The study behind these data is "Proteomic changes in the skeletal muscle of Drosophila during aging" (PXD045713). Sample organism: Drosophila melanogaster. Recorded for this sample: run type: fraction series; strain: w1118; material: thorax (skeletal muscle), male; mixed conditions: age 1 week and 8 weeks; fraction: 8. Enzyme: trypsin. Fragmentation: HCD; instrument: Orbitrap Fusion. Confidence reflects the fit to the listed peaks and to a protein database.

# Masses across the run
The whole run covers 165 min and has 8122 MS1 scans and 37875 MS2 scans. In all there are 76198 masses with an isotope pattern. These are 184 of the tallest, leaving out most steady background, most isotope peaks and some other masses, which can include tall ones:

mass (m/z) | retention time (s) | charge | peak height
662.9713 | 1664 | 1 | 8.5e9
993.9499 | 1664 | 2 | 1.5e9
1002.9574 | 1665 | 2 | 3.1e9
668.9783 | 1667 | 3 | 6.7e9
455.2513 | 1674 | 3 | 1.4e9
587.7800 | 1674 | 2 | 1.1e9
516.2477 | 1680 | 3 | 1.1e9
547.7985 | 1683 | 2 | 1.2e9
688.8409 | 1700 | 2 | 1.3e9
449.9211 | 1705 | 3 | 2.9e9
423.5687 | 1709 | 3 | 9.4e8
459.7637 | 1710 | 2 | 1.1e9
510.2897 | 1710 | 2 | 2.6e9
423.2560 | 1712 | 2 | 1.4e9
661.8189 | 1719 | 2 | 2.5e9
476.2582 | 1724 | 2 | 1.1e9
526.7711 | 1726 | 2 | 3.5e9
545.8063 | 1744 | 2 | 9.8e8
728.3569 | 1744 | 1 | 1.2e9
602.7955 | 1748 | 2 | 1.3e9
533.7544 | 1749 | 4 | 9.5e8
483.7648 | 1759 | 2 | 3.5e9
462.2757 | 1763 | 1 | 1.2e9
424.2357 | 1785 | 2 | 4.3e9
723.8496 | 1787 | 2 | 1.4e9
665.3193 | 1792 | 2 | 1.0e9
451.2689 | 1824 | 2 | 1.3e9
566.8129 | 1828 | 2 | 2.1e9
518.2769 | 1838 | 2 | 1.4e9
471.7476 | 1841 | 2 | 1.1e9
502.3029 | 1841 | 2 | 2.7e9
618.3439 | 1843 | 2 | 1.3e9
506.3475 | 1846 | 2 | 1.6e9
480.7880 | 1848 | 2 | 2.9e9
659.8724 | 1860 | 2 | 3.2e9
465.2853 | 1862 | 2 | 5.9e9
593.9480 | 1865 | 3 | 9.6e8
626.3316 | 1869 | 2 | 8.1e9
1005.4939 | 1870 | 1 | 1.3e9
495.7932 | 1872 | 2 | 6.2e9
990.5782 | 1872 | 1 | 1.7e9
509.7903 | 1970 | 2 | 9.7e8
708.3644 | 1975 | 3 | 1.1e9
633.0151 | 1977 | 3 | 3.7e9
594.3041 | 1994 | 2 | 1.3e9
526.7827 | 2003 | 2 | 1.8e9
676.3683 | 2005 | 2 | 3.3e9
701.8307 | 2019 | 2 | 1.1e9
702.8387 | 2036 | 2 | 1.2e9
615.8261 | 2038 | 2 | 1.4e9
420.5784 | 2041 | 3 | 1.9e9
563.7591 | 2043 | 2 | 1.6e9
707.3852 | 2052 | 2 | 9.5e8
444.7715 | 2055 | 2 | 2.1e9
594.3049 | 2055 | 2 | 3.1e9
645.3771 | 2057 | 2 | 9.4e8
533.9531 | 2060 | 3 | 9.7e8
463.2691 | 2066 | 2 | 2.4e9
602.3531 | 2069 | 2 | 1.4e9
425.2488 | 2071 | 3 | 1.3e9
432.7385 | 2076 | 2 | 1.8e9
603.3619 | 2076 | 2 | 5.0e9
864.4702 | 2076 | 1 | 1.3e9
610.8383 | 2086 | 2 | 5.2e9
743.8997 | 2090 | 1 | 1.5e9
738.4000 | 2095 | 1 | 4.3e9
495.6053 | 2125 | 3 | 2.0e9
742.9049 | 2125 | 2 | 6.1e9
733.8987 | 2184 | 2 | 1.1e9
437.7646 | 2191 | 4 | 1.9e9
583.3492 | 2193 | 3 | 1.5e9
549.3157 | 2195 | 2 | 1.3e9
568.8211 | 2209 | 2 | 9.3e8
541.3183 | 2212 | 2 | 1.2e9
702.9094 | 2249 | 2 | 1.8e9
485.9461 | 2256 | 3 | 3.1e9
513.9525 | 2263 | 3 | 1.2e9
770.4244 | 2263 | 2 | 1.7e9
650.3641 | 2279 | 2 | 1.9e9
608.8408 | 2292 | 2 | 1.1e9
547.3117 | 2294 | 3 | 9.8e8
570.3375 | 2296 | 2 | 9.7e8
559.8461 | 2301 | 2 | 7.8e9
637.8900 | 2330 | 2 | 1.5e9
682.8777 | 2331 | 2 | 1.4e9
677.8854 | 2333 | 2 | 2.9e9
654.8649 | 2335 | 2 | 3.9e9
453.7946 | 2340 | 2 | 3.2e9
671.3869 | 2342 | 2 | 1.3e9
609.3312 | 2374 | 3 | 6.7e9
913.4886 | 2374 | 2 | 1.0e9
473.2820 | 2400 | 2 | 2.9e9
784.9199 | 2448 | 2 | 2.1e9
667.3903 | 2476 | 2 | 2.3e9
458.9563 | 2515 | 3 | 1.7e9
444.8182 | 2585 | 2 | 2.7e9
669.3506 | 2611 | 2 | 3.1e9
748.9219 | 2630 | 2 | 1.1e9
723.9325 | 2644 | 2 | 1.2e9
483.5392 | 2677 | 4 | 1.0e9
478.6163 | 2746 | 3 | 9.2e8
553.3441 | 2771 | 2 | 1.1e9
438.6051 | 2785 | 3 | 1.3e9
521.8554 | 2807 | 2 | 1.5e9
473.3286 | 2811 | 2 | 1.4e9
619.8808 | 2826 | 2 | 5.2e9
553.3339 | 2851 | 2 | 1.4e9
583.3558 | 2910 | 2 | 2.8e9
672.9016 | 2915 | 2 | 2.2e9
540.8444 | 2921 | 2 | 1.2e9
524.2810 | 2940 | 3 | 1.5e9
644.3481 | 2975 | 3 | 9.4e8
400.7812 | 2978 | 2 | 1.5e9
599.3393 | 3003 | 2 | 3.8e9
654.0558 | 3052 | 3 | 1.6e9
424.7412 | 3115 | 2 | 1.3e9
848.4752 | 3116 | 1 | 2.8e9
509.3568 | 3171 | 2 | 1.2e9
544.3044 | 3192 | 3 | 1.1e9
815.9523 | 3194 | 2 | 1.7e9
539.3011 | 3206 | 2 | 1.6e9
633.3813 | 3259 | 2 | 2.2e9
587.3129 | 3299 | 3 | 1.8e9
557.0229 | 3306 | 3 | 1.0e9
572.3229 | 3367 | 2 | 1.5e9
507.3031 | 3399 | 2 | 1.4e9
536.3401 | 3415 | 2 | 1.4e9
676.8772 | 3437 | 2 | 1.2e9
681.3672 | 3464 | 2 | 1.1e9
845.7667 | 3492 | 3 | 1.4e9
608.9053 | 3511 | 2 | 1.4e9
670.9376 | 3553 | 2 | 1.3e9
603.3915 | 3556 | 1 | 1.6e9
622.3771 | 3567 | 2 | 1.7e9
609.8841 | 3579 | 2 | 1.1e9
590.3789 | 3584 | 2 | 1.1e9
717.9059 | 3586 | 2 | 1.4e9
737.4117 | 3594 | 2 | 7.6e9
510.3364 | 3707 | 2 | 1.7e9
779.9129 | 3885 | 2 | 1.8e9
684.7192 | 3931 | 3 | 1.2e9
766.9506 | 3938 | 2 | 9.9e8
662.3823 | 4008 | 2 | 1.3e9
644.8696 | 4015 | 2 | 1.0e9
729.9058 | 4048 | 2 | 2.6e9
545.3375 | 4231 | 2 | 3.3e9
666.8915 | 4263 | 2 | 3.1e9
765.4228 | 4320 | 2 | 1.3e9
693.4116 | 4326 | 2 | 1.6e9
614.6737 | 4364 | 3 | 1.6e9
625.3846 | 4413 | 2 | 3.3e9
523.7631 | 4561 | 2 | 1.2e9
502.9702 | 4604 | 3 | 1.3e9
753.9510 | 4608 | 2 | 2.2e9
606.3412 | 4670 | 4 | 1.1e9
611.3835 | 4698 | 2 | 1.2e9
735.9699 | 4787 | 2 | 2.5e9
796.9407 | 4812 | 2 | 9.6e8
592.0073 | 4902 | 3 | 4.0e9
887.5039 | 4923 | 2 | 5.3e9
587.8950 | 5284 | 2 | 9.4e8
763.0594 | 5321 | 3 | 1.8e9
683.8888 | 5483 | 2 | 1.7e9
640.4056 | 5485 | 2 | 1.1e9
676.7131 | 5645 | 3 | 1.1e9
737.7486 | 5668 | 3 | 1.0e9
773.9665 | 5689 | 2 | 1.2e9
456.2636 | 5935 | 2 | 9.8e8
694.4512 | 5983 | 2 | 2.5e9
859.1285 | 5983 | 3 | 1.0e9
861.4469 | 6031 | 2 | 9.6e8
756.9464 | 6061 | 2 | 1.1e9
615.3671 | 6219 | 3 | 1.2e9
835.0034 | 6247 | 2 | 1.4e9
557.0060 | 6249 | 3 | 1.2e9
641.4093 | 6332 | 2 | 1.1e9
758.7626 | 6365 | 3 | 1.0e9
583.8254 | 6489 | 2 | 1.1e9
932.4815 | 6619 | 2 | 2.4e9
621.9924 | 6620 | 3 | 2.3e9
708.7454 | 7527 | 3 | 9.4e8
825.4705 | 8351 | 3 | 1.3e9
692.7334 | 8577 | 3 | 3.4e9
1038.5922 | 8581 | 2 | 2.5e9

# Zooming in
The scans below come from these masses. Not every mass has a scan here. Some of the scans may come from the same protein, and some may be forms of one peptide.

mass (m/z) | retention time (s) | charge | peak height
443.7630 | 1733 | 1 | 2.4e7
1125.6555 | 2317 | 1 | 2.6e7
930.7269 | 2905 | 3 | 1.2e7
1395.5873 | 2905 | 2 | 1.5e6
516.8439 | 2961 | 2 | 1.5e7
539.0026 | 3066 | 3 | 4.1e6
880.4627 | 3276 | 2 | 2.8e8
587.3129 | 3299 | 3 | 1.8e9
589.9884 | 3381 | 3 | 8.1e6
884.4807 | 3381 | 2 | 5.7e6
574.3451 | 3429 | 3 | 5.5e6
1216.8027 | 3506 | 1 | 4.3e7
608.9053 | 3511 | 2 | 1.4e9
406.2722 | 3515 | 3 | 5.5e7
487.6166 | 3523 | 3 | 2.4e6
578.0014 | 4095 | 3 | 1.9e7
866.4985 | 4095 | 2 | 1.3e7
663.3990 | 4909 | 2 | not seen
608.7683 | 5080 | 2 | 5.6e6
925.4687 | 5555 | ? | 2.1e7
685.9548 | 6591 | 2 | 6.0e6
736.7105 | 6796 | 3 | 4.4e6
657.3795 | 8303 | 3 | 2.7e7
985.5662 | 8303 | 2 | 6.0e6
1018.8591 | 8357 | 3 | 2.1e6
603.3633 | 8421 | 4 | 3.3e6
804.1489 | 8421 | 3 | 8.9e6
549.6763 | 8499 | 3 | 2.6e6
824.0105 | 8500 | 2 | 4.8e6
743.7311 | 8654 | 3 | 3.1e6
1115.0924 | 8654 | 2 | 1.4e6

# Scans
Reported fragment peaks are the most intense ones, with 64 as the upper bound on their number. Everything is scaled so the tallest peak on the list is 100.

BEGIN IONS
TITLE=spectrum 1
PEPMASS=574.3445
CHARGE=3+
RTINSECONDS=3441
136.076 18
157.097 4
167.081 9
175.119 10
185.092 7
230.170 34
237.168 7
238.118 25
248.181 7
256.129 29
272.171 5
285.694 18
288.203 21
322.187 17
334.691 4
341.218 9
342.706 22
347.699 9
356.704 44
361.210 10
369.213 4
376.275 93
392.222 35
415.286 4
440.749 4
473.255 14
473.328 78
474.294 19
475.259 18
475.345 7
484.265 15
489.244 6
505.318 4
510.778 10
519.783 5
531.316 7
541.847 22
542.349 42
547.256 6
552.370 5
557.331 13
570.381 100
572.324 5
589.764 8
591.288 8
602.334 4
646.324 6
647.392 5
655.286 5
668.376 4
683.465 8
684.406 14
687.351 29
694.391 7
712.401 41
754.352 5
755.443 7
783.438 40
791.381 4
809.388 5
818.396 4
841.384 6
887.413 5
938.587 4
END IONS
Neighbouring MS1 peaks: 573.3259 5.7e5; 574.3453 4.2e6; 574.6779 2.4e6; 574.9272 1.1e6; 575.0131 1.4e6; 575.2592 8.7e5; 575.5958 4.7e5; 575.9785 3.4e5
Rank 1: (tmt)-MLTHAPSALPPK(tmt)
How sure: very high
Other candidates: none found
Source protein: BcDNA.GH02220 (OXA1L, Q9Y171)
Assigned peaks: internal PS-CO = 157.10; internal PS-H2O = 167.08; internal PS = 185.09; whole tag = 230.17; y2++ = 237.17; internal APS-H2O = 238.12; internal APS = 256.13; y3++ = 285.69; b4-H2O++ = 347.70; b4++ = 356.70; b1 = 361.21; internal PSAL = 369.21; y1 = 376.28; b5++ = 392.22; b6++ = 440.75; y2 = 473.33; b2 = 474.29; b7-H2O++ = 475.26; b7++ = 484.27; y8++ = 505.32; b8-H2O++ = 510.78; b8++ = 519.78; y3-H2O = 552.37; b3-H2O = 557.33; y3 = 570.38; y4 = 683.47; a4 = 684.41; b4-H2O = 694.39; b4 = 712.40; a5 = 755.44; b5 = 783.44; y7 = 938.59

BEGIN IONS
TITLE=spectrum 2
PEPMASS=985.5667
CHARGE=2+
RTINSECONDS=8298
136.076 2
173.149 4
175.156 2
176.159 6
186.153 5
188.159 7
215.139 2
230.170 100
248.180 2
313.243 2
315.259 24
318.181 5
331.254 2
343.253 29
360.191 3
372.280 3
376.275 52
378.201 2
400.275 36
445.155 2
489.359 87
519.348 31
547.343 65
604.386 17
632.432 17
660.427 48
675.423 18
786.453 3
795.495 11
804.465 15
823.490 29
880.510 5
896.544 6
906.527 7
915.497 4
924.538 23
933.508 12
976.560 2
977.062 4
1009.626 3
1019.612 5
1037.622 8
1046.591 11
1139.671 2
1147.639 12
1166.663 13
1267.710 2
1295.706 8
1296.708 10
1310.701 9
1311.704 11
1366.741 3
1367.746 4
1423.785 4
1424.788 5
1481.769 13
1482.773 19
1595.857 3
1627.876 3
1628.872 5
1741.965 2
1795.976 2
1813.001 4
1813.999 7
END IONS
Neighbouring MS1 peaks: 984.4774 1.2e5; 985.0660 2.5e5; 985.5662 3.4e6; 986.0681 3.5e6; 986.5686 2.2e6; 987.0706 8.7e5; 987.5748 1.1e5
Rank 1: (tmt)-LGFLYTLEEADIK(tmt)
How sure: very high
Other candidates: none found
Source protein: Multiple inositol polyphosphate phosphatase 1 (Mipp1, Q9VV72)
Assigned peaks: imm. Y = 136.08; internal TL = 215.14; whole tag = 230.17; a1 = 315.26; internal GFL = 318.18; b1 = 343.25; internal LYT-H2O = 360.19; a2 = 372.28; y1 = 376.28; internal LYT = 378.20; b2 = 400.28; internal EEAD = 445.16; y2 = 489.36; a3 = 519.35; b3 = 547.34; y3 = 604.39; a4 = 632.43; b4 = 660.43; y4 = 675.42; y5-H2O = 786.45; a5 = 795.50; y5 = 804.47; b5 = 823.49; a6 = 896.54; b6-H2O = 906.53; y6-H2O = 915.50; b6 = 924.54; y6 = 933.51; precursor-H2O++ = 976.56; precursor-H2O++ M+1 = 977.06; a7 = 1009.63; b7-H2O = 1019.61; b7 = 1037.62; y7 = 1046.59; y8 = 1147.64; b8 = 1166.66; a9 = 1267.71; b9 = 1295.71; b9 M+1 = 1296.71; y9 = 1310.70; y9 M+1 = 1311.70; b10 = 1366.74; b10 M+1 = 1367.75; y10 = 1423.79; y10 M+1 = 1424.79; b11 = 1481.77; b11 M+1 = 1482.77; y12 = 1627.88; y12 M+1 = 1628.87

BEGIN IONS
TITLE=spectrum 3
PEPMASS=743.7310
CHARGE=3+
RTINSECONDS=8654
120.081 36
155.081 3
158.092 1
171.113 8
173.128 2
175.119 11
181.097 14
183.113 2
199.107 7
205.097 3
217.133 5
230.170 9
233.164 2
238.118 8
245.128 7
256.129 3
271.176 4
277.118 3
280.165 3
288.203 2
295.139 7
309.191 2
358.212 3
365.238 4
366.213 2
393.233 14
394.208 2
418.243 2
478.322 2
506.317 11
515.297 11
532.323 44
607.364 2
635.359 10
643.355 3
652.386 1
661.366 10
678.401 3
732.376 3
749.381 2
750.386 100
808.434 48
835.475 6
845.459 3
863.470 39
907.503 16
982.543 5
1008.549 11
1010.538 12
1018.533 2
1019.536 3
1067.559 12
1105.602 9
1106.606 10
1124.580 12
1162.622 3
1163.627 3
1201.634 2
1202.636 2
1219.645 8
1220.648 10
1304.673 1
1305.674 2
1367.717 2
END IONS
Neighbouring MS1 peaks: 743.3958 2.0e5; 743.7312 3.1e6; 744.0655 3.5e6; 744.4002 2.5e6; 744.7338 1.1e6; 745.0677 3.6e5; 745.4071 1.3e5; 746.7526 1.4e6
Rank 1: (tmt)-YLEDLFGGPTVFEPFLR
How sure: very high
Other candidates: none found
Source protein: Leukotriene A(4) hydrolase (pepCG10602, Q9VJ39)
Assigned peaks: imm. F = 120.08; internal GP = 155.08; y1-NH3 = 158.09; internal PT-CO = 171.11; y1 = 175.12; internal PT-H2O = 181.10; internal PT = 199.11; internal FG = 205.10; internal PF-CO = 217.13; whole tag = 230.17; internal GPT-H2O = 238.12; internal PF = 245.13; internal GPT = 256.13; y2-NH3 = 271.18; internal FE = 277.12; y2 = 288.20; internal PFL = 358.21; a1 = 365.24; b1 = 393.23; y3-NH3 = 418.24; a2 = 478.32; b2 = 506.32; y4-NH3 = 515.30; y4 = 532.32; a3 = 607.36; b3 = 635.36; y5-H2O = 643.36; y5 = 661.37; b4-H2O = 732.38; b4 = 750.39; y6 = 808.43; a5 = 835.48; b5-H2O = 845.46; b5 = 863.47; y7 = 907.50; a6 = 982.54; y8 = 1008.55; b6 = 1010.54; b7 = 1067.56; y9 = 1105.60; y9 M+1 = 1106.61; b8 = 1124.58; y10 = 1162.62; y10 M+1 = 1163.63; y11-H2O = 1201.63; y11-H2O M+1 = 1202.64; y11 = 1219.65; y11 M+1 = 1220.65; b10-H2O = 1304.67; b10-H2O M+1 = 1305.67

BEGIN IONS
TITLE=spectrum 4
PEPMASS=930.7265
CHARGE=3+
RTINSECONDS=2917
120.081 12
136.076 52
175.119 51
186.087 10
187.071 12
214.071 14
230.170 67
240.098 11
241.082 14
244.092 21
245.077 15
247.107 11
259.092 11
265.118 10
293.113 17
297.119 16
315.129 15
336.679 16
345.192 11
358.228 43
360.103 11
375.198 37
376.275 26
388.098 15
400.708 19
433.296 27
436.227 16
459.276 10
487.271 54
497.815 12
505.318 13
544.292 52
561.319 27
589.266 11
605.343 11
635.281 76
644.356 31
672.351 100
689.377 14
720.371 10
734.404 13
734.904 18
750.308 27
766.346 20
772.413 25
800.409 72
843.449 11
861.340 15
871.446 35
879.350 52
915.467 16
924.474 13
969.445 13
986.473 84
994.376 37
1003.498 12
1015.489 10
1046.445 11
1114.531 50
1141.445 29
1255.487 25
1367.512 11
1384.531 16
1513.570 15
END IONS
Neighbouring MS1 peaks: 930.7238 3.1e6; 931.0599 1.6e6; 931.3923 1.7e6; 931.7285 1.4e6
Rank 1: (tmt)-QEGQQADQYEENFDEDMEAER
How sure: very high
Other candidates: none found
Source protein: Cheerio, isoform O (cher, A0A0B4KHN1)
Assigned peaks: imm. F = 120.08; imm. Y = 136.08; y1 = 175.12; internal GQ = 186.09; internal EG = 187.07; whole tag = 230.17; internal EE-H2O = 241.08; internal DQ = 244.09; internal DE = 245.08; internal EE = 259.09; internal YE-CO = 265.12; internal YE = 293.11; internal EGQ-H2O = 297.12; internal EGQ = 315.13; b1 = 358.23; internal DED = 360.10; y3 = 375.20; a2 = 459.28; b2 = 487.27; b3 = 544.29; y5 = 635.28; a4 = 644.36; b4 = 672.35; y6 = 750.31; a5 = 772.41; b5 = 800.41; a6 = 843.45; y7-H2O = 861.34; b6 = 871.45; y7 = 879.35; b7-NH3 = 969.45; b7 = 986.47; y8 = 994.38; b8 = 1114.53; y9 = 1141.45; y10 = 1255.49; y11-NH3 = 1367.51; y11 = 1384.53; y12 = 1513.57

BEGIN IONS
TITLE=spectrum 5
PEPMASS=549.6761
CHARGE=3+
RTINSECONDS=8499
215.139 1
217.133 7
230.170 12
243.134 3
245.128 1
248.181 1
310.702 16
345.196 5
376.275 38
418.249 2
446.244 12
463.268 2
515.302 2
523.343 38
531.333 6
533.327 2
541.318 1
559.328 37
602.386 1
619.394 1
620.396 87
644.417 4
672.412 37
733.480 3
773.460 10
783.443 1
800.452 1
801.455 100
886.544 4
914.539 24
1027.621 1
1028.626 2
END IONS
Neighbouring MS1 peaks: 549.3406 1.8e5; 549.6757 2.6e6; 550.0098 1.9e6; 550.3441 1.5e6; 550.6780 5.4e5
Rank 1: (tmt)-DTLLELLPFK(tmt)
How sure: very high
Other candidates: none found
Source protein: Sulfhydryl oxidase (Qsox2, Q9VD61)
Assigned peaks: internal TL = 215.14; internal PF-CO = 217.13; whole tag = 230.17; internal LE = 243.13; internal PF = 245.13; y3++ = 310.70; b1 = 345.20; y1 = 376.28; a2 = 418.25; b2 = 446.24; y2 = 523.34; a3 = 531.33; b3-H2O = 541.32; b3 = 559.33; y3-H2O = 602.39; y3 = 620.40; a4 = 644.42; b4 = 672.41; y4 = 733.48; a5 = 773.46; b5-H2O = 783.44; b5 = 801.46; a6 = 886.54; b6 = 914.54; b7 = 1027.62

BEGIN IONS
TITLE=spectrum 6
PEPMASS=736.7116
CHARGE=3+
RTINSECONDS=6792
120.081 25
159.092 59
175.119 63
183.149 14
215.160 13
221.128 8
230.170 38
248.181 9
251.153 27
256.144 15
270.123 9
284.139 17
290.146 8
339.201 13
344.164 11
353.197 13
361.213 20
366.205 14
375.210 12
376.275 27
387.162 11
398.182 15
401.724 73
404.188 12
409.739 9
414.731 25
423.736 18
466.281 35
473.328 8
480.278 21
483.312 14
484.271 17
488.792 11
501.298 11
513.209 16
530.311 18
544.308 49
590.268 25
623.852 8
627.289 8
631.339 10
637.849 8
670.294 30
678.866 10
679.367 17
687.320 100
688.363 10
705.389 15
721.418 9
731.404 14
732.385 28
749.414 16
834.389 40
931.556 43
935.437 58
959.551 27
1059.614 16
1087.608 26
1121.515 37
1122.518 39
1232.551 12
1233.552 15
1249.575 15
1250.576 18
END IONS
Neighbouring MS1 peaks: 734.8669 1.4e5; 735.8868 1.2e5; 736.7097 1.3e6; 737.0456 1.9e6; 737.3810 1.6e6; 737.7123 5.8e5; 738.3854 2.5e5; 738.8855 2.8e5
Rank 1: (tmt)-RDFTPIQWTFPWNDR
How sure: very high
Other candidates: none found
Source protein: FI06453p (CT35755, A1ZAI8)
Assigned peaks: imm. F = 120.08; imm. W = 159.09; y1 = 175.12; whole tag = 230.17; b2++ = 251.15; internal PW-CO = 256.14; internal PW = 284.14; y2 = 290.15; internal PIQ = 339.20; y5++ = 344.16; b4-H2O++ = 366.21; b4++ = 375.21; y3-NH3 = 387.16; internal PWN = 398.18; y3 = 404.19; b5-H2O++ = 414.73; b5++ = 423.74; b6++ = 480.28; b2-NH3 = 484.27; b2 = 501.30; internal PWND = 513.21; b7++ = 544.31; y4 = 590.27; b3-NH3 = 631.34; y5-NH3 = 670.29; b9-H2O++ = 678.87; b9-H2O++ M+1 = 679.37; y5 = 687.32; a4 = 721.42; b4-H2O = 731.40; b4-NH3 = 732.39; b4 = 749.41; y6 = 834.39; a6 = 931.56; y7 = 935.44; b6 = 959.55; a7 = 1059.61; b7 = 1087.61; y8 = 1121.52; y8 M+1 = 1122.52; y9-NH3 = 1232.55; y9-NH3 M+1 = 1233.55; y9 = 1249.58; y9 M+1 = 1250.58

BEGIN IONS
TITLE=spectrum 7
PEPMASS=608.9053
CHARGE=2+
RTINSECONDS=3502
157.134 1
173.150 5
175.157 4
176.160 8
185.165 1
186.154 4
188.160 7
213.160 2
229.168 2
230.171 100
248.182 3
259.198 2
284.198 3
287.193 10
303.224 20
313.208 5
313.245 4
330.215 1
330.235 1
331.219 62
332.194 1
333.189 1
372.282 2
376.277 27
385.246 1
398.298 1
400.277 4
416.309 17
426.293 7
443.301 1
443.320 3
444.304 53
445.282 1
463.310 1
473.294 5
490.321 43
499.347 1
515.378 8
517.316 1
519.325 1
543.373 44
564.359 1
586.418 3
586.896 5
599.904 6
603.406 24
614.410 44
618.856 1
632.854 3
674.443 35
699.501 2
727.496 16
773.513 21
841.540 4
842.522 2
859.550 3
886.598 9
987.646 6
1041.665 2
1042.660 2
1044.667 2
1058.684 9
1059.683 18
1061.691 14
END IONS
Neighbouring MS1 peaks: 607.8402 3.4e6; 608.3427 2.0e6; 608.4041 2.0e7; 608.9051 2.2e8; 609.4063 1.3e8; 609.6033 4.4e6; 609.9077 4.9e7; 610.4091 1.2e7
Rank 1: (tmt)-TIVAINK(tmt)
How sure: very high
Other candidates: none found
Source protein: LD07532p (wal, Q7KLW5)
Assigned peaks: internal IV-CO = 185.17; internal IV = 213.16; whole tag = 230.17; internal IVA = 284.20; a1 = 303.22; b1 = 331.22; y1 = 376.28; a2 = 416.31; b2-H2O = 426.29; b2 = 444.30; y2-NH3 = 473.29; y2 = 490.32; a3 = 515.38; b3 = 543.37; a4 = 586.42; precursor-H2O++ = 599.90; y3 = 603.41; b4 = 614.41; y4 = 674.44; a5 = 699.50; b5 = 727.50; y5 = 773.51; b6 = 841.54; y6 = 886.60

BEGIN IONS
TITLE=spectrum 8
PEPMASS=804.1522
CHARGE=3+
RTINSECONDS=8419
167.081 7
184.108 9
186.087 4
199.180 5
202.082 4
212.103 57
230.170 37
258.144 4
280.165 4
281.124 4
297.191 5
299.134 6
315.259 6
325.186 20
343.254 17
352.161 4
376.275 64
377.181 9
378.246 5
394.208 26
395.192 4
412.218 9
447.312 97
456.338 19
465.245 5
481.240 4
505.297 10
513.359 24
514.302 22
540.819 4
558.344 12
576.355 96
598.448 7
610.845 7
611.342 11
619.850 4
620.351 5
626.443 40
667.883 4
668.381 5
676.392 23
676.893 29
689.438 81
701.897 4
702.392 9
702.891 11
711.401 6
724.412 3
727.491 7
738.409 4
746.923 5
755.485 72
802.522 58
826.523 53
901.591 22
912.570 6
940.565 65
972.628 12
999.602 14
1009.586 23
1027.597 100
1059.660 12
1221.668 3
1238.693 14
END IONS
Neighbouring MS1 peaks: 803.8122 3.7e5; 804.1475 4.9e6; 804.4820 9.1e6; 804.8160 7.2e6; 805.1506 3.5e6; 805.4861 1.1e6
Rank 1: (tmt)-LLGLEANSPNLSAVLLEAK(tmt)
How sure: very high
Other candidates: none found
Source protein: FI01459p (Fam114A, Q9VF39)
Assigned peaks: internal PN-CO = 184.11; internal AN = 186.09; internal NS = 202.08; internal PN = 212.10; whole tag = 230.17; internal SAV = 258.14; y3-NH3++ = 280.17; internal NSP-H2O = 281.12; internal NSP = 299.13; a1 = 315.26; internal PNL = 325.19; b1 = 343.25; y1 = 376.28; internal SPNL = 412.22; y2 = 447.31; b2 = 456.34; b3 = 513.36; y3-H2O = 558.34; y3 = 576.36; a4 = 598.45; b4 = 626.44; y4 = 689.44; a5 = 727.49; b5 = 755.49; y5 = 802.52; b6 = 826.52; y6 = 901.59; a7 = 912.57; b7 = 940.57; y7 = 972.63; a8 = 999.60; b8-H2O = 1009.59; b8 = 1027.60; y8 = 1059.66; b10-NH3 = 1221.67; b10 = 1238.69

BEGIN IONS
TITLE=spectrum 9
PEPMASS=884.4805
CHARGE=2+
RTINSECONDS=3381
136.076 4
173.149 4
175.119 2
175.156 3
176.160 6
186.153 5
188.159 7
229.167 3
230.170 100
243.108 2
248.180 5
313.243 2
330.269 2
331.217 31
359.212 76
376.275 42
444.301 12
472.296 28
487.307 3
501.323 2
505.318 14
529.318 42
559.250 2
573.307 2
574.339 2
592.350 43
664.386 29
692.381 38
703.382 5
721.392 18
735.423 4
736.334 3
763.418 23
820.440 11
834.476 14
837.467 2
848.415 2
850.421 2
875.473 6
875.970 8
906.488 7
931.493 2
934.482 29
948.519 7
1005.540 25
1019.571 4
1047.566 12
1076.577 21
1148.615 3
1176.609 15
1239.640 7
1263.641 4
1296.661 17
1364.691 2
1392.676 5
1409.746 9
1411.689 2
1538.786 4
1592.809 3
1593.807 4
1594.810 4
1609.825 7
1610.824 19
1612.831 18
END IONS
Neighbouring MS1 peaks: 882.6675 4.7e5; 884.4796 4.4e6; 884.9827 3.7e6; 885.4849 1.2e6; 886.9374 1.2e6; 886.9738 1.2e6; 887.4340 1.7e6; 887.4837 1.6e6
Rank 1: (tmt)-ELGYAGNLESEK(tmt)
How sure: very high
Other candidates: none found
Source protein: carboxylesterase (gas, Q8IGQ2)
Assigned peaks: imm. Y = 136.08; whole tag = 230.17; internal AGN = 243.11; a1 = 331.22; b1 = 359.21; y1 = 376.28; a2 = 444.30; b2 = 472.30; y2-H2O = 487.31; a3 = 501.32; y2 = 505.32; b3 = 529.32; y3-H2O = 574.34; y3 = 592.35; a4 = 664.39; b4 = 692.38; y4-H2O = 703.38; y4 = 721.39; a5 = 735.42; b5 = 763.42; b6 = 820.44; y5 = 834.48; precursor-H2O++ = 875.47; precursor-NH3++ = 875.97; a7 = 906.49; y6-NH3 = 931.49; b7 = 934.48; y6 = 948.52; y7 = 1005.54; a8 = 1019.57; b8 = 1047.57; y8 = 1076.58; a9 = 1148.62; b9 = 1176.61; y9 = 1239.64; b10 = 1263.64; y10 = 1296.66; a11 = 1364.69; b11 = 1392.68; y11 = 1409.75

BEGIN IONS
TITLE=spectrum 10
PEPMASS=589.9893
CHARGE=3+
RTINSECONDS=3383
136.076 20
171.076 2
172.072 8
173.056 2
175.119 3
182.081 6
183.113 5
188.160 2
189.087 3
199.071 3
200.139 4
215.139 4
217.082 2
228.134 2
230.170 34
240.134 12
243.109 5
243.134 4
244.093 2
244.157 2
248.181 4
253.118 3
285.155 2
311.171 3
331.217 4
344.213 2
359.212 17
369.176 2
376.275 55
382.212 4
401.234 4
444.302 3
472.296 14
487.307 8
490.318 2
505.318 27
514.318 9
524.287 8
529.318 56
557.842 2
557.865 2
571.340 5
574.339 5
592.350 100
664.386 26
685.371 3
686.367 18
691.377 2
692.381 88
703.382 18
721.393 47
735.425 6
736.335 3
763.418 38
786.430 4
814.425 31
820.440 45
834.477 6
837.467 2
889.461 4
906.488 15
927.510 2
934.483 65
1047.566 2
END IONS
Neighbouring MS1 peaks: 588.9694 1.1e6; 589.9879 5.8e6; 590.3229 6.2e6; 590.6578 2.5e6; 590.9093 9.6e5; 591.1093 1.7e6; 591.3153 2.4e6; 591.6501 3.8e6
Same neutral mass as scan 9, in a different charge state and at about the same time. Shared peaks include scan 9's b6, b7, b8, y1, y2, y3, y4 and y5.
Rank 1: (tmt)-ELGYAGNLESEK(tmt)
How sure: very high
Other candidates: none found
Source protein: carboxylesterase (gas, Q8IGQ2)
Assigned peaks: imm. Y = 136.08; internal GN = 172.07; internal ES-CO = 189.09; internal ES-H2O = 199.07; internal NL-CO = 200.14; internal LE-CO = 215.14; internal ES = 217.08; internal NL = 228.13; whole tag = 230.17; internal AGN = 243.11; internal LE = 243.13; y2-H2O++ = 244.16; internal GNL = 285.16; a1 = 331.22; b1 = 359.21; y1 = 376.28; a2 = 444.30; b2 = 472.30; y2-H2O = 487.31; y2 = 505.32; b3 = 529.32; y3-H2O = 574.34; y3 = 592.35; a4 = 664.39; b4 = 692.38; y4-H2O = 703.38; y4 = 721.39; a5 = 735.43; b5 = 763.42; b6 = 820.44; y5 = 834.48; a7 = 906.49; b7 = 934.48; b8 = 1047.57

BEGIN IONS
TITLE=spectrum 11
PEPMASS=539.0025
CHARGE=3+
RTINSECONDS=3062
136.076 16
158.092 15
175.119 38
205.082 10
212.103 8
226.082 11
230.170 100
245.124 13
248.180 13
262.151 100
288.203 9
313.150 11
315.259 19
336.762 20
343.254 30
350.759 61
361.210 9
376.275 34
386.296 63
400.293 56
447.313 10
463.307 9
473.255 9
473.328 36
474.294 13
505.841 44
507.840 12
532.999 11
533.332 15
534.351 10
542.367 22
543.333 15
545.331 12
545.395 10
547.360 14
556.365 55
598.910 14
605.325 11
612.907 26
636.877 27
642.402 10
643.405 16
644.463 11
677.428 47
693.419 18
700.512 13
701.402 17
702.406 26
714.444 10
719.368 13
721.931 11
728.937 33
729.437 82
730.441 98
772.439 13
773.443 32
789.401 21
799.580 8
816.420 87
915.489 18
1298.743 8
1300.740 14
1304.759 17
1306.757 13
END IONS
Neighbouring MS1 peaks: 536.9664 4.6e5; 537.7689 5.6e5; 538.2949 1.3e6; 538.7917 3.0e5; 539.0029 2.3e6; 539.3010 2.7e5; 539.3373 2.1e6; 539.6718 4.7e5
Rank 1: (tmt)-IK(tmt)VPNTLESR
How sure: very high
Other candidates: none found
Source protein: V-type proton ATPase subunit E (Vha26, P54611)
Assigned peaks: y1-NH3 = 158.09; y1 = 175.12; internal PN = 212.10; whole tag = 230.17; y2-NH3 = 245.12; y2 = 262.15; internal PNT = 313.15; a1 = 315.26; b1 = 343.25; b2++ = 350.76; b3++ = 400.29; b5++ = 505.84; precursor-H2O+++ = 533.00; precursor-NH3+++ = 533.33; b6-H2O++ = 547.36; b6++ = 556.37; y5 = 605.33; b7++ = 612.91; y9++ = 636.88; b8++ = 677.43; b2 = 700.51; y6 = 719.37; b3 = 799.58; y7 = 816.42; y8 = 915.49

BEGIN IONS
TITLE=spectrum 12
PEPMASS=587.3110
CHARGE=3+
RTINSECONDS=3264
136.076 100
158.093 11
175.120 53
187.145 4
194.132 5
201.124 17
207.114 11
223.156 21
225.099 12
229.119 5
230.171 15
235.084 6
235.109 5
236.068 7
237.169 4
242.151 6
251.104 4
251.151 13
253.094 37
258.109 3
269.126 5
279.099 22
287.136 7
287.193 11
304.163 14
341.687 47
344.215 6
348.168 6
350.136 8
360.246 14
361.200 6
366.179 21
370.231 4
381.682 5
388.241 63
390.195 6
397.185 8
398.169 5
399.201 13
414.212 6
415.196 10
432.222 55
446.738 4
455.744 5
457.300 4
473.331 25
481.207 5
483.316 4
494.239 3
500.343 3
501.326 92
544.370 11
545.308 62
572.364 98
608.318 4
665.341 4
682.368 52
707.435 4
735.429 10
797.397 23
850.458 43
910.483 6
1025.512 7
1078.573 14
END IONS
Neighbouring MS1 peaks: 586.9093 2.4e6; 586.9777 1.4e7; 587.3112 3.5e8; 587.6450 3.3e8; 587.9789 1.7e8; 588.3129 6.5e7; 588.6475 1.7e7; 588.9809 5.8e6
Rank 1: (tmt)-GTIAYDIDHIQER
How sure: very high
Other candidates: none found
Source protein: Pyruvate dehydrogenase E1 component subunit alpha (Pdha1, Q7KVX1)
Assigned peaks: imm. Y = 136.08; y1-NH3 = 158.09; y1 = 175.12; internal DI-CO = 201.12; internal AY-CO = 207.11; internal HI-CO = 223.16; internal DH-CO = 225.10; internal DI = 229.12; whole tag = 230.17; internal AY = 235.11; internal IQ = 242.15; internal YD-CO = 251.10; internal HI = 251.15; internal DH = 253.09; internal QE = 258.11; internal YD = 279.10; y2-NH3 = 287.14; b1 = 287.19; y2 = 304.16; y5++ = 341.69; internal AYD = 350.14; a2 = 360.25; internal IDH = 366.18; b2-H2O = 370.23; b2 = 388.24; y6-H2O++ = 390.20; y6++ = 399.20; y3-H2O = 414.21; y3-NH3 = 415.20; y3 = 432.22; y7-H2O++ = 446.74; y7++ = 455.74; a3 = 473.33; internal DIDH = 481.21; b3-H2O = 483.32; internal DHIQ = 494.24; b3 = 501.33; a4 = 544.37; y4 = 545.31; b4 = 572.36; b9++ = 608.32; y5-NH3 = 665.34; y5 = 682.37; a5 = 707.44; b5 = 735.43; y6 = 797.40; b6 = 850.46; y7 = 910.48; y8 = 1025.51; b8 = 1078.57

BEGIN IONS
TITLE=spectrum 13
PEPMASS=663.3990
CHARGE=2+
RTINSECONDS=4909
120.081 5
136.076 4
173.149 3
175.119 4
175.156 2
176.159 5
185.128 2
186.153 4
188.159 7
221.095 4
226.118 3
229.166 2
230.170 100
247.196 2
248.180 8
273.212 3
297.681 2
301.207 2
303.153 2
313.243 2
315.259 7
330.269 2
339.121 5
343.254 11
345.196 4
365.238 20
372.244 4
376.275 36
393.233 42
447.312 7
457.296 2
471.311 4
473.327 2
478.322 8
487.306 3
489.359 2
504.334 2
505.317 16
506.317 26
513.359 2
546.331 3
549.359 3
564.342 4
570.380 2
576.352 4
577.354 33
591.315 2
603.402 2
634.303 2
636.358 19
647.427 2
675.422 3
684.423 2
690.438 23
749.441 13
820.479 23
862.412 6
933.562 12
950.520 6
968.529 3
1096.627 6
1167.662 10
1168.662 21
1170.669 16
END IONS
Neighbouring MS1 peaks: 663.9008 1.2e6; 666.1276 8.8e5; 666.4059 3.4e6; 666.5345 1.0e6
Rank 1: (tmt)-YIALMEK(tmt)
How sure: very high
Other candidates: none found
Source protein: THO complex subunit 2 (tho2, E2QCS8)
Assigned peaks: imm. Y = 136.08; internal IA = 185.13; whole tag = 230.17; a1 = 365.24; y1 = 376.28; b1 = 393.23; a2 = 478.32; y2-H2O = 487.31; y2 = 505.32; b2 = 506.32; a3 = 549.36; b3 = 577.35; y3 = 636.36; b4 = 690.44; y4 = 749.44; y5 = 820.48; y6 = 933.56; b6 = 950.52

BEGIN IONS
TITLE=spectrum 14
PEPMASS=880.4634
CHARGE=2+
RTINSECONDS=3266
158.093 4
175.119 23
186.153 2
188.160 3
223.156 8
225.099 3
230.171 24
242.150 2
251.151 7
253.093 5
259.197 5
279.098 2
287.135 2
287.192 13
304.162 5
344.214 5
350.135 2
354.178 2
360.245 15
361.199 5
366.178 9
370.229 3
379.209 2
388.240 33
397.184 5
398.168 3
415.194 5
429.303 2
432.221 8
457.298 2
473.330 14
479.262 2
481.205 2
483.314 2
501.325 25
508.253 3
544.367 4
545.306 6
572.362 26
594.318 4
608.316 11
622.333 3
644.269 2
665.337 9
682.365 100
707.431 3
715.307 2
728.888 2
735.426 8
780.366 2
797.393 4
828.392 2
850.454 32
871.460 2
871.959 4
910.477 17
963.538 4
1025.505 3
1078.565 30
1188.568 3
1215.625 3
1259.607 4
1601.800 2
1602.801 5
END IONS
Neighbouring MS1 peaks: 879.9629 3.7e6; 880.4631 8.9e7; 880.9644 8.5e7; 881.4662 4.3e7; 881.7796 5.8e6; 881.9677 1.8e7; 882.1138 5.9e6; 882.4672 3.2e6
Same neutral mass as scan 12, in a different charge state and at about the same time. Recurring here: that scan's y1, y2, y3, y4, y5, y6, y7 and y8.
Rank 1: (tmt)-GTIAYDIDHIQER
How sure: very high
Other candidates: none found
Source protein: Pyruvate dehydrogenase E1 component subunit alpha (Pdha1, Q7KVX1)
Assigned peaks: y1-NH3 = 158.09; y1 = 175.12; internal HI-CO = 223.16; internal DH-CO = 225.10; whole tag = 230.17; internal IQ = 242.15; internal HI = 251.15; internal DH = 253.09; a1 = 259.20; internal YD = 279.10; y2-NH3 = 287.14; b1 = 287.19; y2 = 304.16; internal AYD = 350.14; a2 = 360.25; internal IDH = 366.18; b2-H2O = 370.23; internal HIQ = 379.21; b2 = 388.24; y3-NH3 = 415.19; y3 = 432.22; a3 = 473.33; internal IDHI = 479.26; internal DIDH = 481.21; b3-H2O = 483.31; b3 = 501.33; internal HIQE = 508.25; a4 = 544.37; y4 = 545.31; b4 = 572.36; b9++ = 608.32; y5-NH3 = 665.34; y5 = 682.37; a5 = 707.43; b11++ = 728.89; b5 = 735.43; y6-NH3 = 780.37; y6 = 797.39; b6 = 850.45; precursor-H2O++ = 871.46; precursor-NH3++ = 871.96; y7 = 910.48; b7 = 963.54; y8 = 1025.51; b8 = 1078.57; y9 = 1188.57; b9 = 1215.63; y10 = 1259.61

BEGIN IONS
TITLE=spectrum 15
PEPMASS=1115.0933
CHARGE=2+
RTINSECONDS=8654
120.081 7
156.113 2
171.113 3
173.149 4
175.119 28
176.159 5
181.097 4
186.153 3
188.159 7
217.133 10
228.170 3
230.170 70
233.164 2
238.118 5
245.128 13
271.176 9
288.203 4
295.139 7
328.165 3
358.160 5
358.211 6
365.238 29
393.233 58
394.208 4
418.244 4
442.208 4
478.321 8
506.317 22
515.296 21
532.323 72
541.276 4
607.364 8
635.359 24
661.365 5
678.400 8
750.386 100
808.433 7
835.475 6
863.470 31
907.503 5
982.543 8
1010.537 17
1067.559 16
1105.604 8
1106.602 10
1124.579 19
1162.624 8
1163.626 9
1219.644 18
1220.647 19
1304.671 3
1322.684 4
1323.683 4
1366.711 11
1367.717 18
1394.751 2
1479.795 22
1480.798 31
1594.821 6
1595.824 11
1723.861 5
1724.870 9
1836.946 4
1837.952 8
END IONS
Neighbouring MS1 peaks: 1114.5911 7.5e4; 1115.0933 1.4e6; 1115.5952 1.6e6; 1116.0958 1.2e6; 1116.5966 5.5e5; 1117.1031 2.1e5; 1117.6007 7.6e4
Same neutral mass as scan 3, at another charge and at about the same time. The peaks in common include scan 3's y2, y4, y5, y6, y7, y9, y10 and y11.
Rank 1: (tmt)-YLEDLFGGPTVFEPFLR
How sure: very high
Other candidates: none found
Source protein: Leukotriene A(4) hydrolase (pepCG10602, Q9VJ39)
Assigned peaks: imm. F = 120.08; y1 = 175.12; internal PF-CO = 217.13; whole tag = 230.17; internal PF = 245.13; y2-NH3 = 271.18; y2 = 288.20; internal LED = 358.16; internal PFL = 358.21; a1 = 365.24; b1 = 393.23; y3-NH3 = 418.24; a2 = 478.32; b2 = 506.32; y4-NH3 = 515.30; y4 = 532.32; a3 = 607.36; b3 = 635.36; y5 = 661.37; b4 = 750.39; y6 = 808.43; a5 = 835.48; b5 = 863.47; y7 = 907.50; a6 = 982.54; b6 = 1010.54; b7 = 1067.56; y9 = 1105.60; y9 M+1 = 1106.60; b8 = 1124.58; y10 = 1162.62; y10 M+1 = 1163.63; y11 = 1219.64; y11 M+1 = 1220.65; b10-H2O = 1304.67; b10 = 1322.68; b10 M+1 = 1323.68; y12 = 1366.71; y12 M+1 = 1367.72; y13 = 1479.80; y13 M+1 = 1480.80; y14 = 1594.82; y14 M+1 = 1595.82; y15 = 1723.86; y15 M+1 = 1724.87; y16 = 1836.95; y16 M+1 = 1837.95

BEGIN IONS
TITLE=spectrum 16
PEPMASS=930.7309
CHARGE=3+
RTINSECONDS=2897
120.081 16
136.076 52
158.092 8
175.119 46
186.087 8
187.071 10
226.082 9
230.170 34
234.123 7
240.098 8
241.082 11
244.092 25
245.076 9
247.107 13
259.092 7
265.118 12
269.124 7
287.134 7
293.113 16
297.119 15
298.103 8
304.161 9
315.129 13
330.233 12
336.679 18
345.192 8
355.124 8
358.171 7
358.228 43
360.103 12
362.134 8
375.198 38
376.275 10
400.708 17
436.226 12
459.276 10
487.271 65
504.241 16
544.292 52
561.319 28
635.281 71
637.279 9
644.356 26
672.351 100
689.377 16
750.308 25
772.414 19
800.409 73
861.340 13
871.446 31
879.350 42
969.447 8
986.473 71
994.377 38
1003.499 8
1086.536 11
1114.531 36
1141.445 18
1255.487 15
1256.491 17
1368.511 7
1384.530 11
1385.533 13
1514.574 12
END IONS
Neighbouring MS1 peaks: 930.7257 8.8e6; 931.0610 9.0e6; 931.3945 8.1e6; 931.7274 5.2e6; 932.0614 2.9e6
Same precursor as scan 4 and at about the same time. Shared peaks include scan 4's y3, y5, y6, y7, y8, y9, y10 and y11.
Rank 1: (tmt)-QEGQQADQYEENFDEDMEAER
How sure: high
Other candidates: none found
Source protein: Cheerio, isoform O (cher, A0A0B4KHN1)
Assigned peaks: imm. F = 120.08; imm. Y = 136.08; y1-NH3 = 158.09; y1 = 175.12; internal GQ = 186.09; internal EG = 187.07; whole tag = 230.17; internal EE-H2O = 241.08; internal DQ = 244.09; internal DE = 245.08; internal EE = 259.09; internal YE-CO = 265.12; y2-NH3 = 287.13; internal YE = 293.11; internal EGQ-H2O = 297.12; y2 = 304.16; internal EGQ = 315.13; a1 = 330.23; y3-NH3 = 358.17; b1 = 358.23; internal DED = 360.10; y3 = 375.20; a2 = 459.28; b2 = 487.27; y4 = 504.24; b3 = 544.29; y5 = 635.28; a4 = 644.36; b4 = 672.35; y6 = 750.31; a5 = 772.41; b5 = 800.41; y7-H2O = 861.34; b6 = 871.45; y7 = 879.35; b7-NH3 = 969.45; b7 = 986.47; y8 = 994.38; a8 = 1086.54; b8 = 1114.53; y9 = 1141.45; y10 = 1255.49; y10 M+1 = 1256.49; y11 = 1384.53; y11 M+1 = 1385.53

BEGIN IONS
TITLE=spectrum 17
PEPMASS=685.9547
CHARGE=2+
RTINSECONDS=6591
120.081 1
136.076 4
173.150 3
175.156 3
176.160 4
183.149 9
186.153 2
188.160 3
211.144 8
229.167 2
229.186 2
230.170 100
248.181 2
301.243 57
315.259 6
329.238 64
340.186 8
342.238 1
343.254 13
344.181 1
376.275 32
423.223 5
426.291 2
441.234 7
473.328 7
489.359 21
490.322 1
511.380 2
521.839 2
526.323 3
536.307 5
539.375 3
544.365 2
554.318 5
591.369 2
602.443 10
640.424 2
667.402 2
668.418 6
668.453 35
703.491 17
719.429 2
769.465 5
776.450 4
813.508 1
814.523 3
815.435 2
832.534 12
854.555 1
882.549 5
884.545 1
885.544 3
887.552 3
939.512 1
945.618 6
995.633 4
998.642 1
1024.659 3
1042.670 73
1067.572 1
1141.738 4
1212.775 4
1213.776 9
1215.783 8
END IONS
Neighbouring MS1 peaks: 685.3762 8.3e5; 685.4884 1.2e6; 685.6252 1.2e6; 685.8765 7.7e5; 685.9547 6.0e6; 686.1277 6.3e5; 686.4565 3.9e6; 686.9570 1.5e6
Rank 1: (tmt)-VPLETLLK(tmt)
How sure: very high
Other candidates: none found
Source protein: Mediator of RNA polymerase II transcription subunit 15 (MED15, Q9Y149)
Assigned peaks: internal PL-CO = 183.15; internal PL = 211.14; whole tag = 230.17; a1 = 301.24; b1 = 329.24; internal PLE = 340.19; internal LET = 344.18; y1 = 376.28; b2 = 426.29; internal PLET = 441.23; y2 = 489.36; a3 = 511.38; y7++ = 521.84; b3 = 539.38; internal PLETL = 554.32; y3 = 602.44; a4 = 640.42; internal PLETLL = 667.40; b4 = 668.42; y4 = 703.49; b5 = 769.47; y5-H2O = 814.52; y5 = 832.53; a6 = 854.56; b6 = 882.55; y6 = 945.62; b7 = 995.63; y7-H2O = 1024.66; y7 = 1042.67

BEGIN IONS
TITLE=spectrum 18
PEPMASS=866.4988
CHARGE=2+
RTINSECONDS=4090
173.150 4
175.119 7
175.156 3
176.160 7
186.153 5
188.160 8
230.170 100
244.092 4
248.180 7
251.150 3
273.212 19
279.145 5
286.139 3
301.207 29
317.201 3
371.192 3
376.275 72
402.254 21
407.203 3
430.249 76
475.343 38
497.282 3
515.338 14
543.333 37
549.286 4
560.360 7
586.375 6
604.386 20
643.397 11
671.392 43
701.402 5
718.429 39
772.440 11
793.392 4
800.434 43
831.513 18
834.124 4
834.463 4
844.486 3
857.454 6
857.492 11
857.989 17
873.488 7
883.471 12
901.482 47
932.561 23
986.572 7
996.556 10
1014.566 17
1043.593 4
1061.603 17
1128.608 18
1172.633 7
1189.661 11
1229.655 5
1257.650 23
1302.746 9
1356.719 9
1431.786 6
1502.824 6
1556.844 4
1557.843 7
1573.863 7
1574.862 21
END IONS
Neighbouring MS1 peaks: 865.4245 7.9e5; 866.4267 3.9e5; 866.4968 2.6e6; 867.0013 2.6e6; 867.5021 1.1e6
Rank 1: (tmt)-AELQETINEVK(tmt)
How sure: very high
Other candidates: none found
Source protein: FI01459p (Fam114A, Q9VF39)
Assigned peaks: whole tag = 230.17; internal NE = 244.09; a1 = 273.21; b1 = 301.21; internal ELQ = 371.19; y1 = 376.28; a2 = 402.25; b2 = 430.25; y2 = 475.34; a3 = 515.34; b3 = 543.33; y3-H2O = 586.38; y3 = 604.39; a4 = 643.40; b4 = 671.39; y4-NH3 = 701.40; y4 = 718.43; a5 = 772.44; b5 = 800.43; y5 = 831.51; precursor-H2O++ = 857.49; precursor-NH3++ = 857.99; a6 = 873.49; b6-H2O = 883.47; b6 = 901.48; y6 = 932.56; a7 = 986.57; b7-H2O = 996.56; b7 = 1014.57; y7-H2O = 1043.59; y7 = 1061.60; b8 = 1128.61; y8-NH3 = 1172.63; y8 = 1189.66; a9 = 1229.66; b9 = 1257.65; y9 = 1302.75; b10 = 1356.72; y10 = 1431.79

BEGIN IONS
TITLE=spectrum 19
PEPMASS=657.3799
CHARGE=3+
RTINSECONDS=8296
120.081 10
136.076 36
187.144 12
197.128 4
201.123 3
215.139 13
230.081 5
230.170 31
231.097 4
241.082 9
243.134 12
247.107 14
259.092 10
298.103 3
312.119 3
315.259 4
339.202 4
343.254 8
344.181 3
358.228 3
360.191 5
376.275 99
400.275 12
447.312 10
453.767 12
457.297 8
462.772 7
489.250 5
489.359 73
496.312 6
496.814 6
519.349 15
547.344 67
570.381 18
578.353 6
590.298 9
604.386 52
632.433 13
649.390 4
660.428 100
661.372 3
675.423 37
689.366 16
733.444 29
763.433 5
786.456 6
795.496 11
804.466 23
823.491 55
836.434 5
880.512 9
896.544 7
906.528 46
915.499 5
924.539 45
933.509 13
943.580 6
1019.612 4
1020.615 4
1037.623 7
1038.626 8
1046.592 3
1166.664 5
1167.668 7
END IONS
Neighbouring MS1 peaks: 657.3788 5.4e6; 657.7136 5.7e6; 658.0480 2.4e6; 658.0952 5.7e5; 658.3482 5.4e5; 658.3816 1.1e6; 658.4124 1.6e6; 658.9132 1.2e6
The same neutral mass as scan 2, in a different charge state and at about the same time. Recurring here: scan 2's b8, y1, y2, y3, y4, y5, y6 and y7.
Rank 1: (tmt)-LGFLYTLEEADIK(tmt)
How sure: very high
Other candidates: none found
Source protein: Multiple inositol polyphosphate phosphatase 1 (Mipp1, Q9VV72)
Assigned peaks: imm. F = 120.08; imm. Y = 136.08; internal TL-CO = 187.14; internal TL-H2O = 197.13; internal TL = 215.14; whole tag = 230.17; internal EE-CO = 231.10; internal EE-H2O = 241.08; internal LE = 243.13; internal EE = 259.09; a1 = 315.26; b1 = 343.25; internal TLE = 344.18; y1 = 376.28; b2 = 400.28; y2 = 489.36; a3 = 519.35; b3 = 547.34; y3 = 604.39; a4 = 632.43; b4 = 660.43; y4 = 675.42; y5-H2O = 786.46; a5 = 795.50; y5 = 804.47; b5 = 823.49; a6 = 896.54; b6-H2O = 906.53; y6-H2O = 915.50; b6 = 924.54; y6 = 933.51; b7-H2O = 1019.61; b7-H2O M+1 = 1020.62; b7 = 1037.62; b7 M+1 = 1038.63; y7 = 1046.59; b8 = 1166.66; b8 M+1 = 1167.67

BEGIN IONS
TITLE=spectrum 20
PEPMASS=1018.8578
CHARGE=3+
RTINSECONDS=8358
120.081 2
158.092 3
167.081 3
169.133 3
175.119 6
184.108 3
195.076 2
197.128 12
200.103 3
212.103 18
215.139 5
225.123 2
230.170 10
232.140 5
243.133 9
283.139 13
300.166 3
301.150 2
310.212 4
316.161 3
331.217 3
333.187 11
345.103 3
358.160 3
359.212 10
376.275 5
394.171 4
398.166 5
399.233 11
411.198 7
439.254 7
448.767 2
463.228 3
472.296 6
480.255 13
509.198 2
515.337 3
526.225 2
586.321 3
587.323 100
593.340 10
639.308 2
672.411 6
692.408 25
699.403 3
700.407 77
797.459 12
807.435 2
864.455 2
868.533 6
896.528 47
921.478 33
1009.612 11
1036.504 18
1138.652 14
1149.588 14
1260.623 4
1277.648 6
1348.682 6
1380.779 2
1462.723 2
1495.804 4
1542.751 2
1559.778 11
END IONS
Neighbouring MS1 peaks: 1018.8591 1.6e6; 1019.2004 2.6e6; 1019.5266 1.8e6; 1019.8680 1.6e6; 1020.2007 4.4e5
Rank 1: (tmt)-ELDIPVIEIEDPNAQLDGGDVLFTGR
How sure: high
Other candidates: none found
Source protein: GM09012p (Dmel\CG1764, Q9VYF0)
Assigned peaks: imm. F = 120.08; y1-NH3 = 158.09; internal PV-CO = 169.13; y1 = 175.12; internal PN-CO = 184.11; internal PV = 197.13; internal AQ = 200.10; internal PN = 212.10; internal IE-CO = 215.14; internal IE-H2O = 225.12; whole tag = 230.17; y2 = 232.14; internal IE = 243.13; internal PNA = 283.14; internal IPV = 310.21; y3-NH3 = 316.16; a1 = 331.22; y3 = 333.19; internal DGGD = 345.10; internal IED = 358.16; b1 = 359.21; internal DPNA = 398.17; internal PNAQ = 411.20; internal LDIP = 439.25; y4-NH3 = 463.23; b2 = 472.30; y4 = 480.26; b3 = 587.32; y5 = 593.34; internal PNAQLD = 639.31; a4 = 672.41; y6 = 692.41; b4 = 700.41; b5 = 797.46; y7 = 807.44; y8 = 864.46; a6 = 868.53; b6 = 896.53; y9 = 921.48; b7 = 1009.61; y10 = 1036.50; b8 = 1138.65; y11 = 1149.59; y12-NH3 = 1260.62; y12 = 1277.65; y13 = 1348.68; b10 = 1380.78; y14 = 1462.72; b11 = 1495.80; y15-NH3 = 1542.75; y15 = 1559.78

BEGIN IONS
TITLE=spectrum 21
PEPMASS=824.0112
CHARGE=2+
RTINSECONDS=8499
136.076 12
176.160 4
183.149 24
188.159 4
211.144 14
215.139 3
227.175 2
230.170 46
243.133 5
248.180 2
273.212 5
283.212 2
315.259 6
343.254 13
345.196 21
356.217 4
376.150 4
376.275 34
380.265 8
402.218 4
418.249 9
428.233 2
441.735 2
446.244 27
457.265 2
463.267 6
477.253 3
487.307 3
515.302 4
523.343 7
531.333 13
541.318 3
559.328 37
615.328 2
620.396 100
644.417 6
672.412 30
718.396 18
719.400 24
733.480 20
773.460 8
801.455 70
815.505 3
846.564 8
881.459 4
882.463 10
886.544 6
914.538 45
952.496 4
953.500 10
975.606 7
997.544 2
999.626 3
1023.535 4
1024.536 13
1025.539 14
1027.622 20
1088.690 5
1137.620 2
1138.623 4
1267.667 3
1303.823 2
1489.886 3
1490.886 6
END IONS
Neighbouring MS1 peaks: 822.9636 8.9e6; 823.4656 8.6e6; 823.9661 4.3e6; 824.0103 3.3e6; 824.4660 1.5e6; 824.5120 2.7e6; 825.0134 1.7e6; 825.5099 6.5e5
Same neutral mass as scan 5, in a different charge state and at about the same time. Recurring here: that scan's b4, b5, b6, b7, y1, y2, y3 and y4.
Rank 1: (tmt)-DTLLELLPFK(tmt)
How sure: very high
Other candidates: none found
Source protein: Sulfhydryl oxidase (Qsox2, Q9VD61)
Assigned peaks: internal LP-CO = 183.15; internal LP = 211.14; internal TL = 215.14; internal LL = 227.18; whole tag = 230.17; internal LE = 243.13; b1 = 345.20; internal LLE = 356.22; y1 = 376.28; a2 = 418.25; b2-H2O = 428.23; b2 = 446.24; internal TLLE = 457.27; y2 = 523.34; a3 = 531.33; b3-H2O = 541.32; b3 = 559.33; y3 = 620.40; a4 = 644.42; b4 = 672.41; y4 = 733.48; a5 = 773.46; b5 = 801.46; y5 = 846.56; a6 = 886.54; b6 = 914.54; y6 = 975.61; a7 = 999.63; b7 = 1027.62; y7 = 1088.69

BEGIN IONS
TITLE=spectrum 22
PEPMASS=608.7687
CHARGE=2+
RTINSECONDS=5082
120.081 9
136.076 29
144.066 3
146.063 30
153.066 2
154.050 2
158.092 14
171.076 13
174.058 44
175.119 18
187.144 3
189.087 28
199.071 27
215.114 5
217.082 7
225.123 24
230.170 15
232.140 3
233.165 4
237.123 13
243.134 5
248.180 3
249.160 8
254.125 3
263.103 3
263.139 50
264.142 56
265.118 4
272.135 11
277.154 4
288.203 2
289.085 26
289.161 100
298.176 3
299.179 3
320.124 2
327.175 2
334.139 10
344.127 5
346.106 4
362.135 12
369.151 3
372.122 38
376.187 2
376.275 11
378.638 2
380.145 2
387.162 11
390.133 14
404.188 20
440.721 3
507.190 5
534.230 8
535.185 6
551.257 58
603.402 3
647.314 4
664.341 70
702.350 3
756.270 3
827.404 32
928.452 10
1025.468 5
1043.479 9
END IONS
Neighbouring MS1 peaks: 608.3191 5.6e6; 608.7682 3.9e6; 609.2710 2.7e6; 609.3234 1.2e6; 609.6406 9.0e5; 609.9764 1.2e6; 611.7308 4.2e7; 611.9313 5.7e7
Rank 1: (ac)-MDTYLFDGGR
How sure: very high
Other candidates: none found
Source protein: GH11341p (Rpn5, Q9V3Z4)
Assigned peaks: imm. F = 120.08; imm. Y = 136.08; a1 = 146.06; y1-NH3 = 158.09; b1 = 174.06; y1 = 175.12; internal DT-CO = 189.09; internal DT-H2O = 199.07; y2-NH3 = 215.11; internal DT = 217.08; y2 = 232.14; internal TY-CO = 237.12; internal YL-CO = 249.16; internal FD = 263.10; internal TY = 265.12; y3-NH3 = 272.14; internal YL = 277.15; b2 = 289.09; y3 = 289.16; internal FDG = 320.12; a3 = 362.14; b3-H2O = 372.12; internal LFD = 376.19; internal DTY = 380.15; y4-NH3 = 387.16; b3 = 390.13; y4 = 404.19; y5-NH3 = 534.23; b4-H2O = 535.19; y5 = 551.26; y6-NH3 = 647.31; y6 = 664.34; y7 = 827.40; y8 = 928.45; y9-H2O = 1025.47; y9 = 1043.48

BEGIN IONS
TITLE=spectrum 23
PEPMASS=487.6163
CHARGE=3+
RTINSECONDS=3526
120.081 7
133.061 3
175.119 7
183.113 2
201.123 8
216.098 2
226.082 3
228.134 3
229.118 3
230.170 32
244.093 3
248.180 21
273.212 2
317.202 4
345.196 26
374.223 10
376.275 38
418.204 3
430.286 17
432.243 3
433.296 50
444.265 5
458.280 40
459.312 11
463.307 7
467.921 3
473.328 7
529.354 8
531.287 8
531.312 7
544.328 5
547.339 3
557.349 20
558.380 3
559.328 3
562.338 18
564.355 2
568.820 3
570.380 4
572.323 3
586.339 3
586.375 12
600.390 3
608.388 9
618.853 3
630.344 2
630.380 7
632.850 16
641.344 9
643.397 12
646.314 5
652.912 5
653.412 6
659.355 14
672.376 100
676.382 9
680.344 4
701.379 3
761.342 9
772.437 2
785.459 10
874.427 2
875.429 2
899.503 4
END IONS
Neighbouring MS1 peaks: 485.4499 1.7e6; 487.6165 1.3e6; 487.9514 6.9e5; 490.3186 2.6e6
Rank 1: (tmt)-DIVDLNEGK(tmt)
How sure: very high
Other candidates: none found
Source protein: Leukotriene A(4) hydrolase (pepCG10602, Q9VJ39)
Assigned peaks: internal DL-CO = 201.12; internal NE-CO = 216.10; internal NE-H2O = 226.08; internal LN = 228.13; internal DL = 229.12; whole tag = 230.17; internal NE = 244.09; a1 = 317.20; b1 = 345.20; y1 = 376.28; a2 = 430.29; y2 = 433.30; b2 = 458.28; a3 = 529.35; y3-H2O = 544.33; b3 = 557.35; y3 = 562.34; y4-NH3 = 659.36; b4 = 672.38; y4 = 676.38; y5-NH3 = 772.44; b5 = 785.46; b6 = 899.50

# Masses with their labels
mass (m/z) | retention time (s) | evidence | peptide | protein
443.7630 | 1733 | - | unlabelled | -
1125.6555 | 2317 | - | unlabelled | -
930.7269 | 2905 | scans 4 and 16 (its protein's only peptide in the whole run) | (tmt)-QEGQQADQYEENFDEDMEAER | cher (rests on one peptide)
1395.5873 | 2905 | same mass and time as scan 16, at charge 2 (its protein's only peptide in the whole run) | (tmt)-QEGQQADQYEENFDEDMEAER | cher (rests on one peptide)
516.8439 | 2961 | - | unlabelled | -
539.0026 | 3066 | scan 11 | (tmt)-IK(tmt)VPNTLESR | Vha26
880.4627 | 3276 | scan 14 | (tmt)-GTIAYDIDHIQER | Pdha1
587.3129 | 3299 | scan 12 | (tmt)-GTIAYDIDHIQER | Pdha1
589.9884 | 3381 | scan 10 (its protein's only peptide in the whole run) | (tmt)-ELGYAGNLESEK(tmt) | gas (rests on one peptide)
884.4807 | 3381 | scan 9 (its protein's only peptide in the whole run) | (tmt)-ELGYAGNLESEK(tmt) | gas (rests on one peptide)
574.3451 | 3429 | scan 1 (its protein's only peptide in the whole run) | (tmt)-MLTHAPSALPPK(tmt) | OXA1L (rests on one peptide)
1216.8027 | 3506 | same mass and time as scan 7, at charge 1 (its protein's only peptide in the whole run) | (tmt)-TIVAINK(tmt) | wal (rests on one peptide)
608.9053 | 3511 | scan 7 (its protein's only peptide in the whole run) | (tmt)-TIVAINK(tmt) | wal (rests on one peptide)
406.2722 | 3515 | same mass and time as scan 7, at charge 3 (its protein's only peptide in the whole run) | (tmt)-TIVAINK(tmt) | wal (rests on one peptide)
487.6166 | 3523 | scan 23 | (tmt)-DIVDLNEGK(tmt) | Leukotriene A(4) hydrolase (Q9VJ39)
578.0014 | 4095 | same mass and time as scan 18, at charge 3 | (tmt)-AELQETINEVK(tmt) | Fam114A
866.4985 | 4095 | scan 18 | (tmt)-AELQETINEVK(tmt) | Fam114A
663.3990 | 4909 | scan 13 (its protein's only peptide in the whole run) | (tmt)-YIALMEK(tmt) | tho2 (rests on one peptide)
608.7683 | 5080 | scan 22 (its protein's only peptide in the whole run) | (ac)-MDTYLFDGGR | Rpn5 (rests on one peptide)
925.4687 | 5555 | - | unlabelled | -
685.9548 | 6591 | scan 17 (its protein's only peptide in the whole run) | (tmt)-VPLETLLK(tmt) | MED15 (rests on one peptide)
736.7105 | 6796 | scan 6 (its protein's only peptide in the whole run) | (tmt)-RDFTPIQWTFPWNDR | FI06453p (A1ZAI8) (rests on one peptide)
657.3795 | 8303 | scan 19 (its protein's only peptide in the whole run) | (tmt)-LGFLYTLEEADIK(tmt) | Mipp1 (rests on one peptide)
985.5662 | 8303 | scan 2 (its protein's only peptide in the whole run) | (tmt)-LGFLYTLEEADIK(tmt) | Mipp1 (rests on one peptide)
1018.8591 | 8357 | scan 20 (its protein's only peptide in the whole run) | (tmt)-ELDIPVIEIEDPNAQLDGGDVLFTGR | GM09012p (Q9VYF0) (rests on one peptide)
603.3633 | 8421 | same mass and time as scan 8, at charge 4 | (tmt)-LLGLEANSPNLSAVLLEAK(tmt) | Fam114A
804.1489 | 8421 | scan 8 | (tmt)-LLGLEANSPNLSAVLLEAK(tmt) | Fam114A
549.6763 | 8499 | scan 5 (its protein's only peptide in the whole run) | (tmt)-DTLLELLPFK(tmt) | Qsox2 (rests on one peptide)
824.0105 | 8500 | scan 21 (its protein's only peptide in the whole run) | (tmt)-DTLLELLPFK(tmt) | Qsox2 (rests on one peptide)
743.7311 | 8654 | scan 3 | (tmt)-YLEDLFGGPTVFEPFLR | Leukotriene A(4) hydrolase (Q9VJ39)
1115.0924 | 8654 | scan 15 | (tmt)-YLEDLFGGPTVFEPFLR | Leukotriene A(4) hydrolase (Q9VJ39)

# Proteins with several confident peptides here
- Scans 3, 15 and 23: 2 peptides of Leukotriene A(4) hydrolase (pepCG10602, Q9VJ39). These scans cover residues 462-478 and 582-590 of its 684 residues.
- Scans 8 and 18: 2 peptides of FI01459p (Fam114A, Q9VF39). These scans cover residues 197-215 and 279-289 of its 460 residues.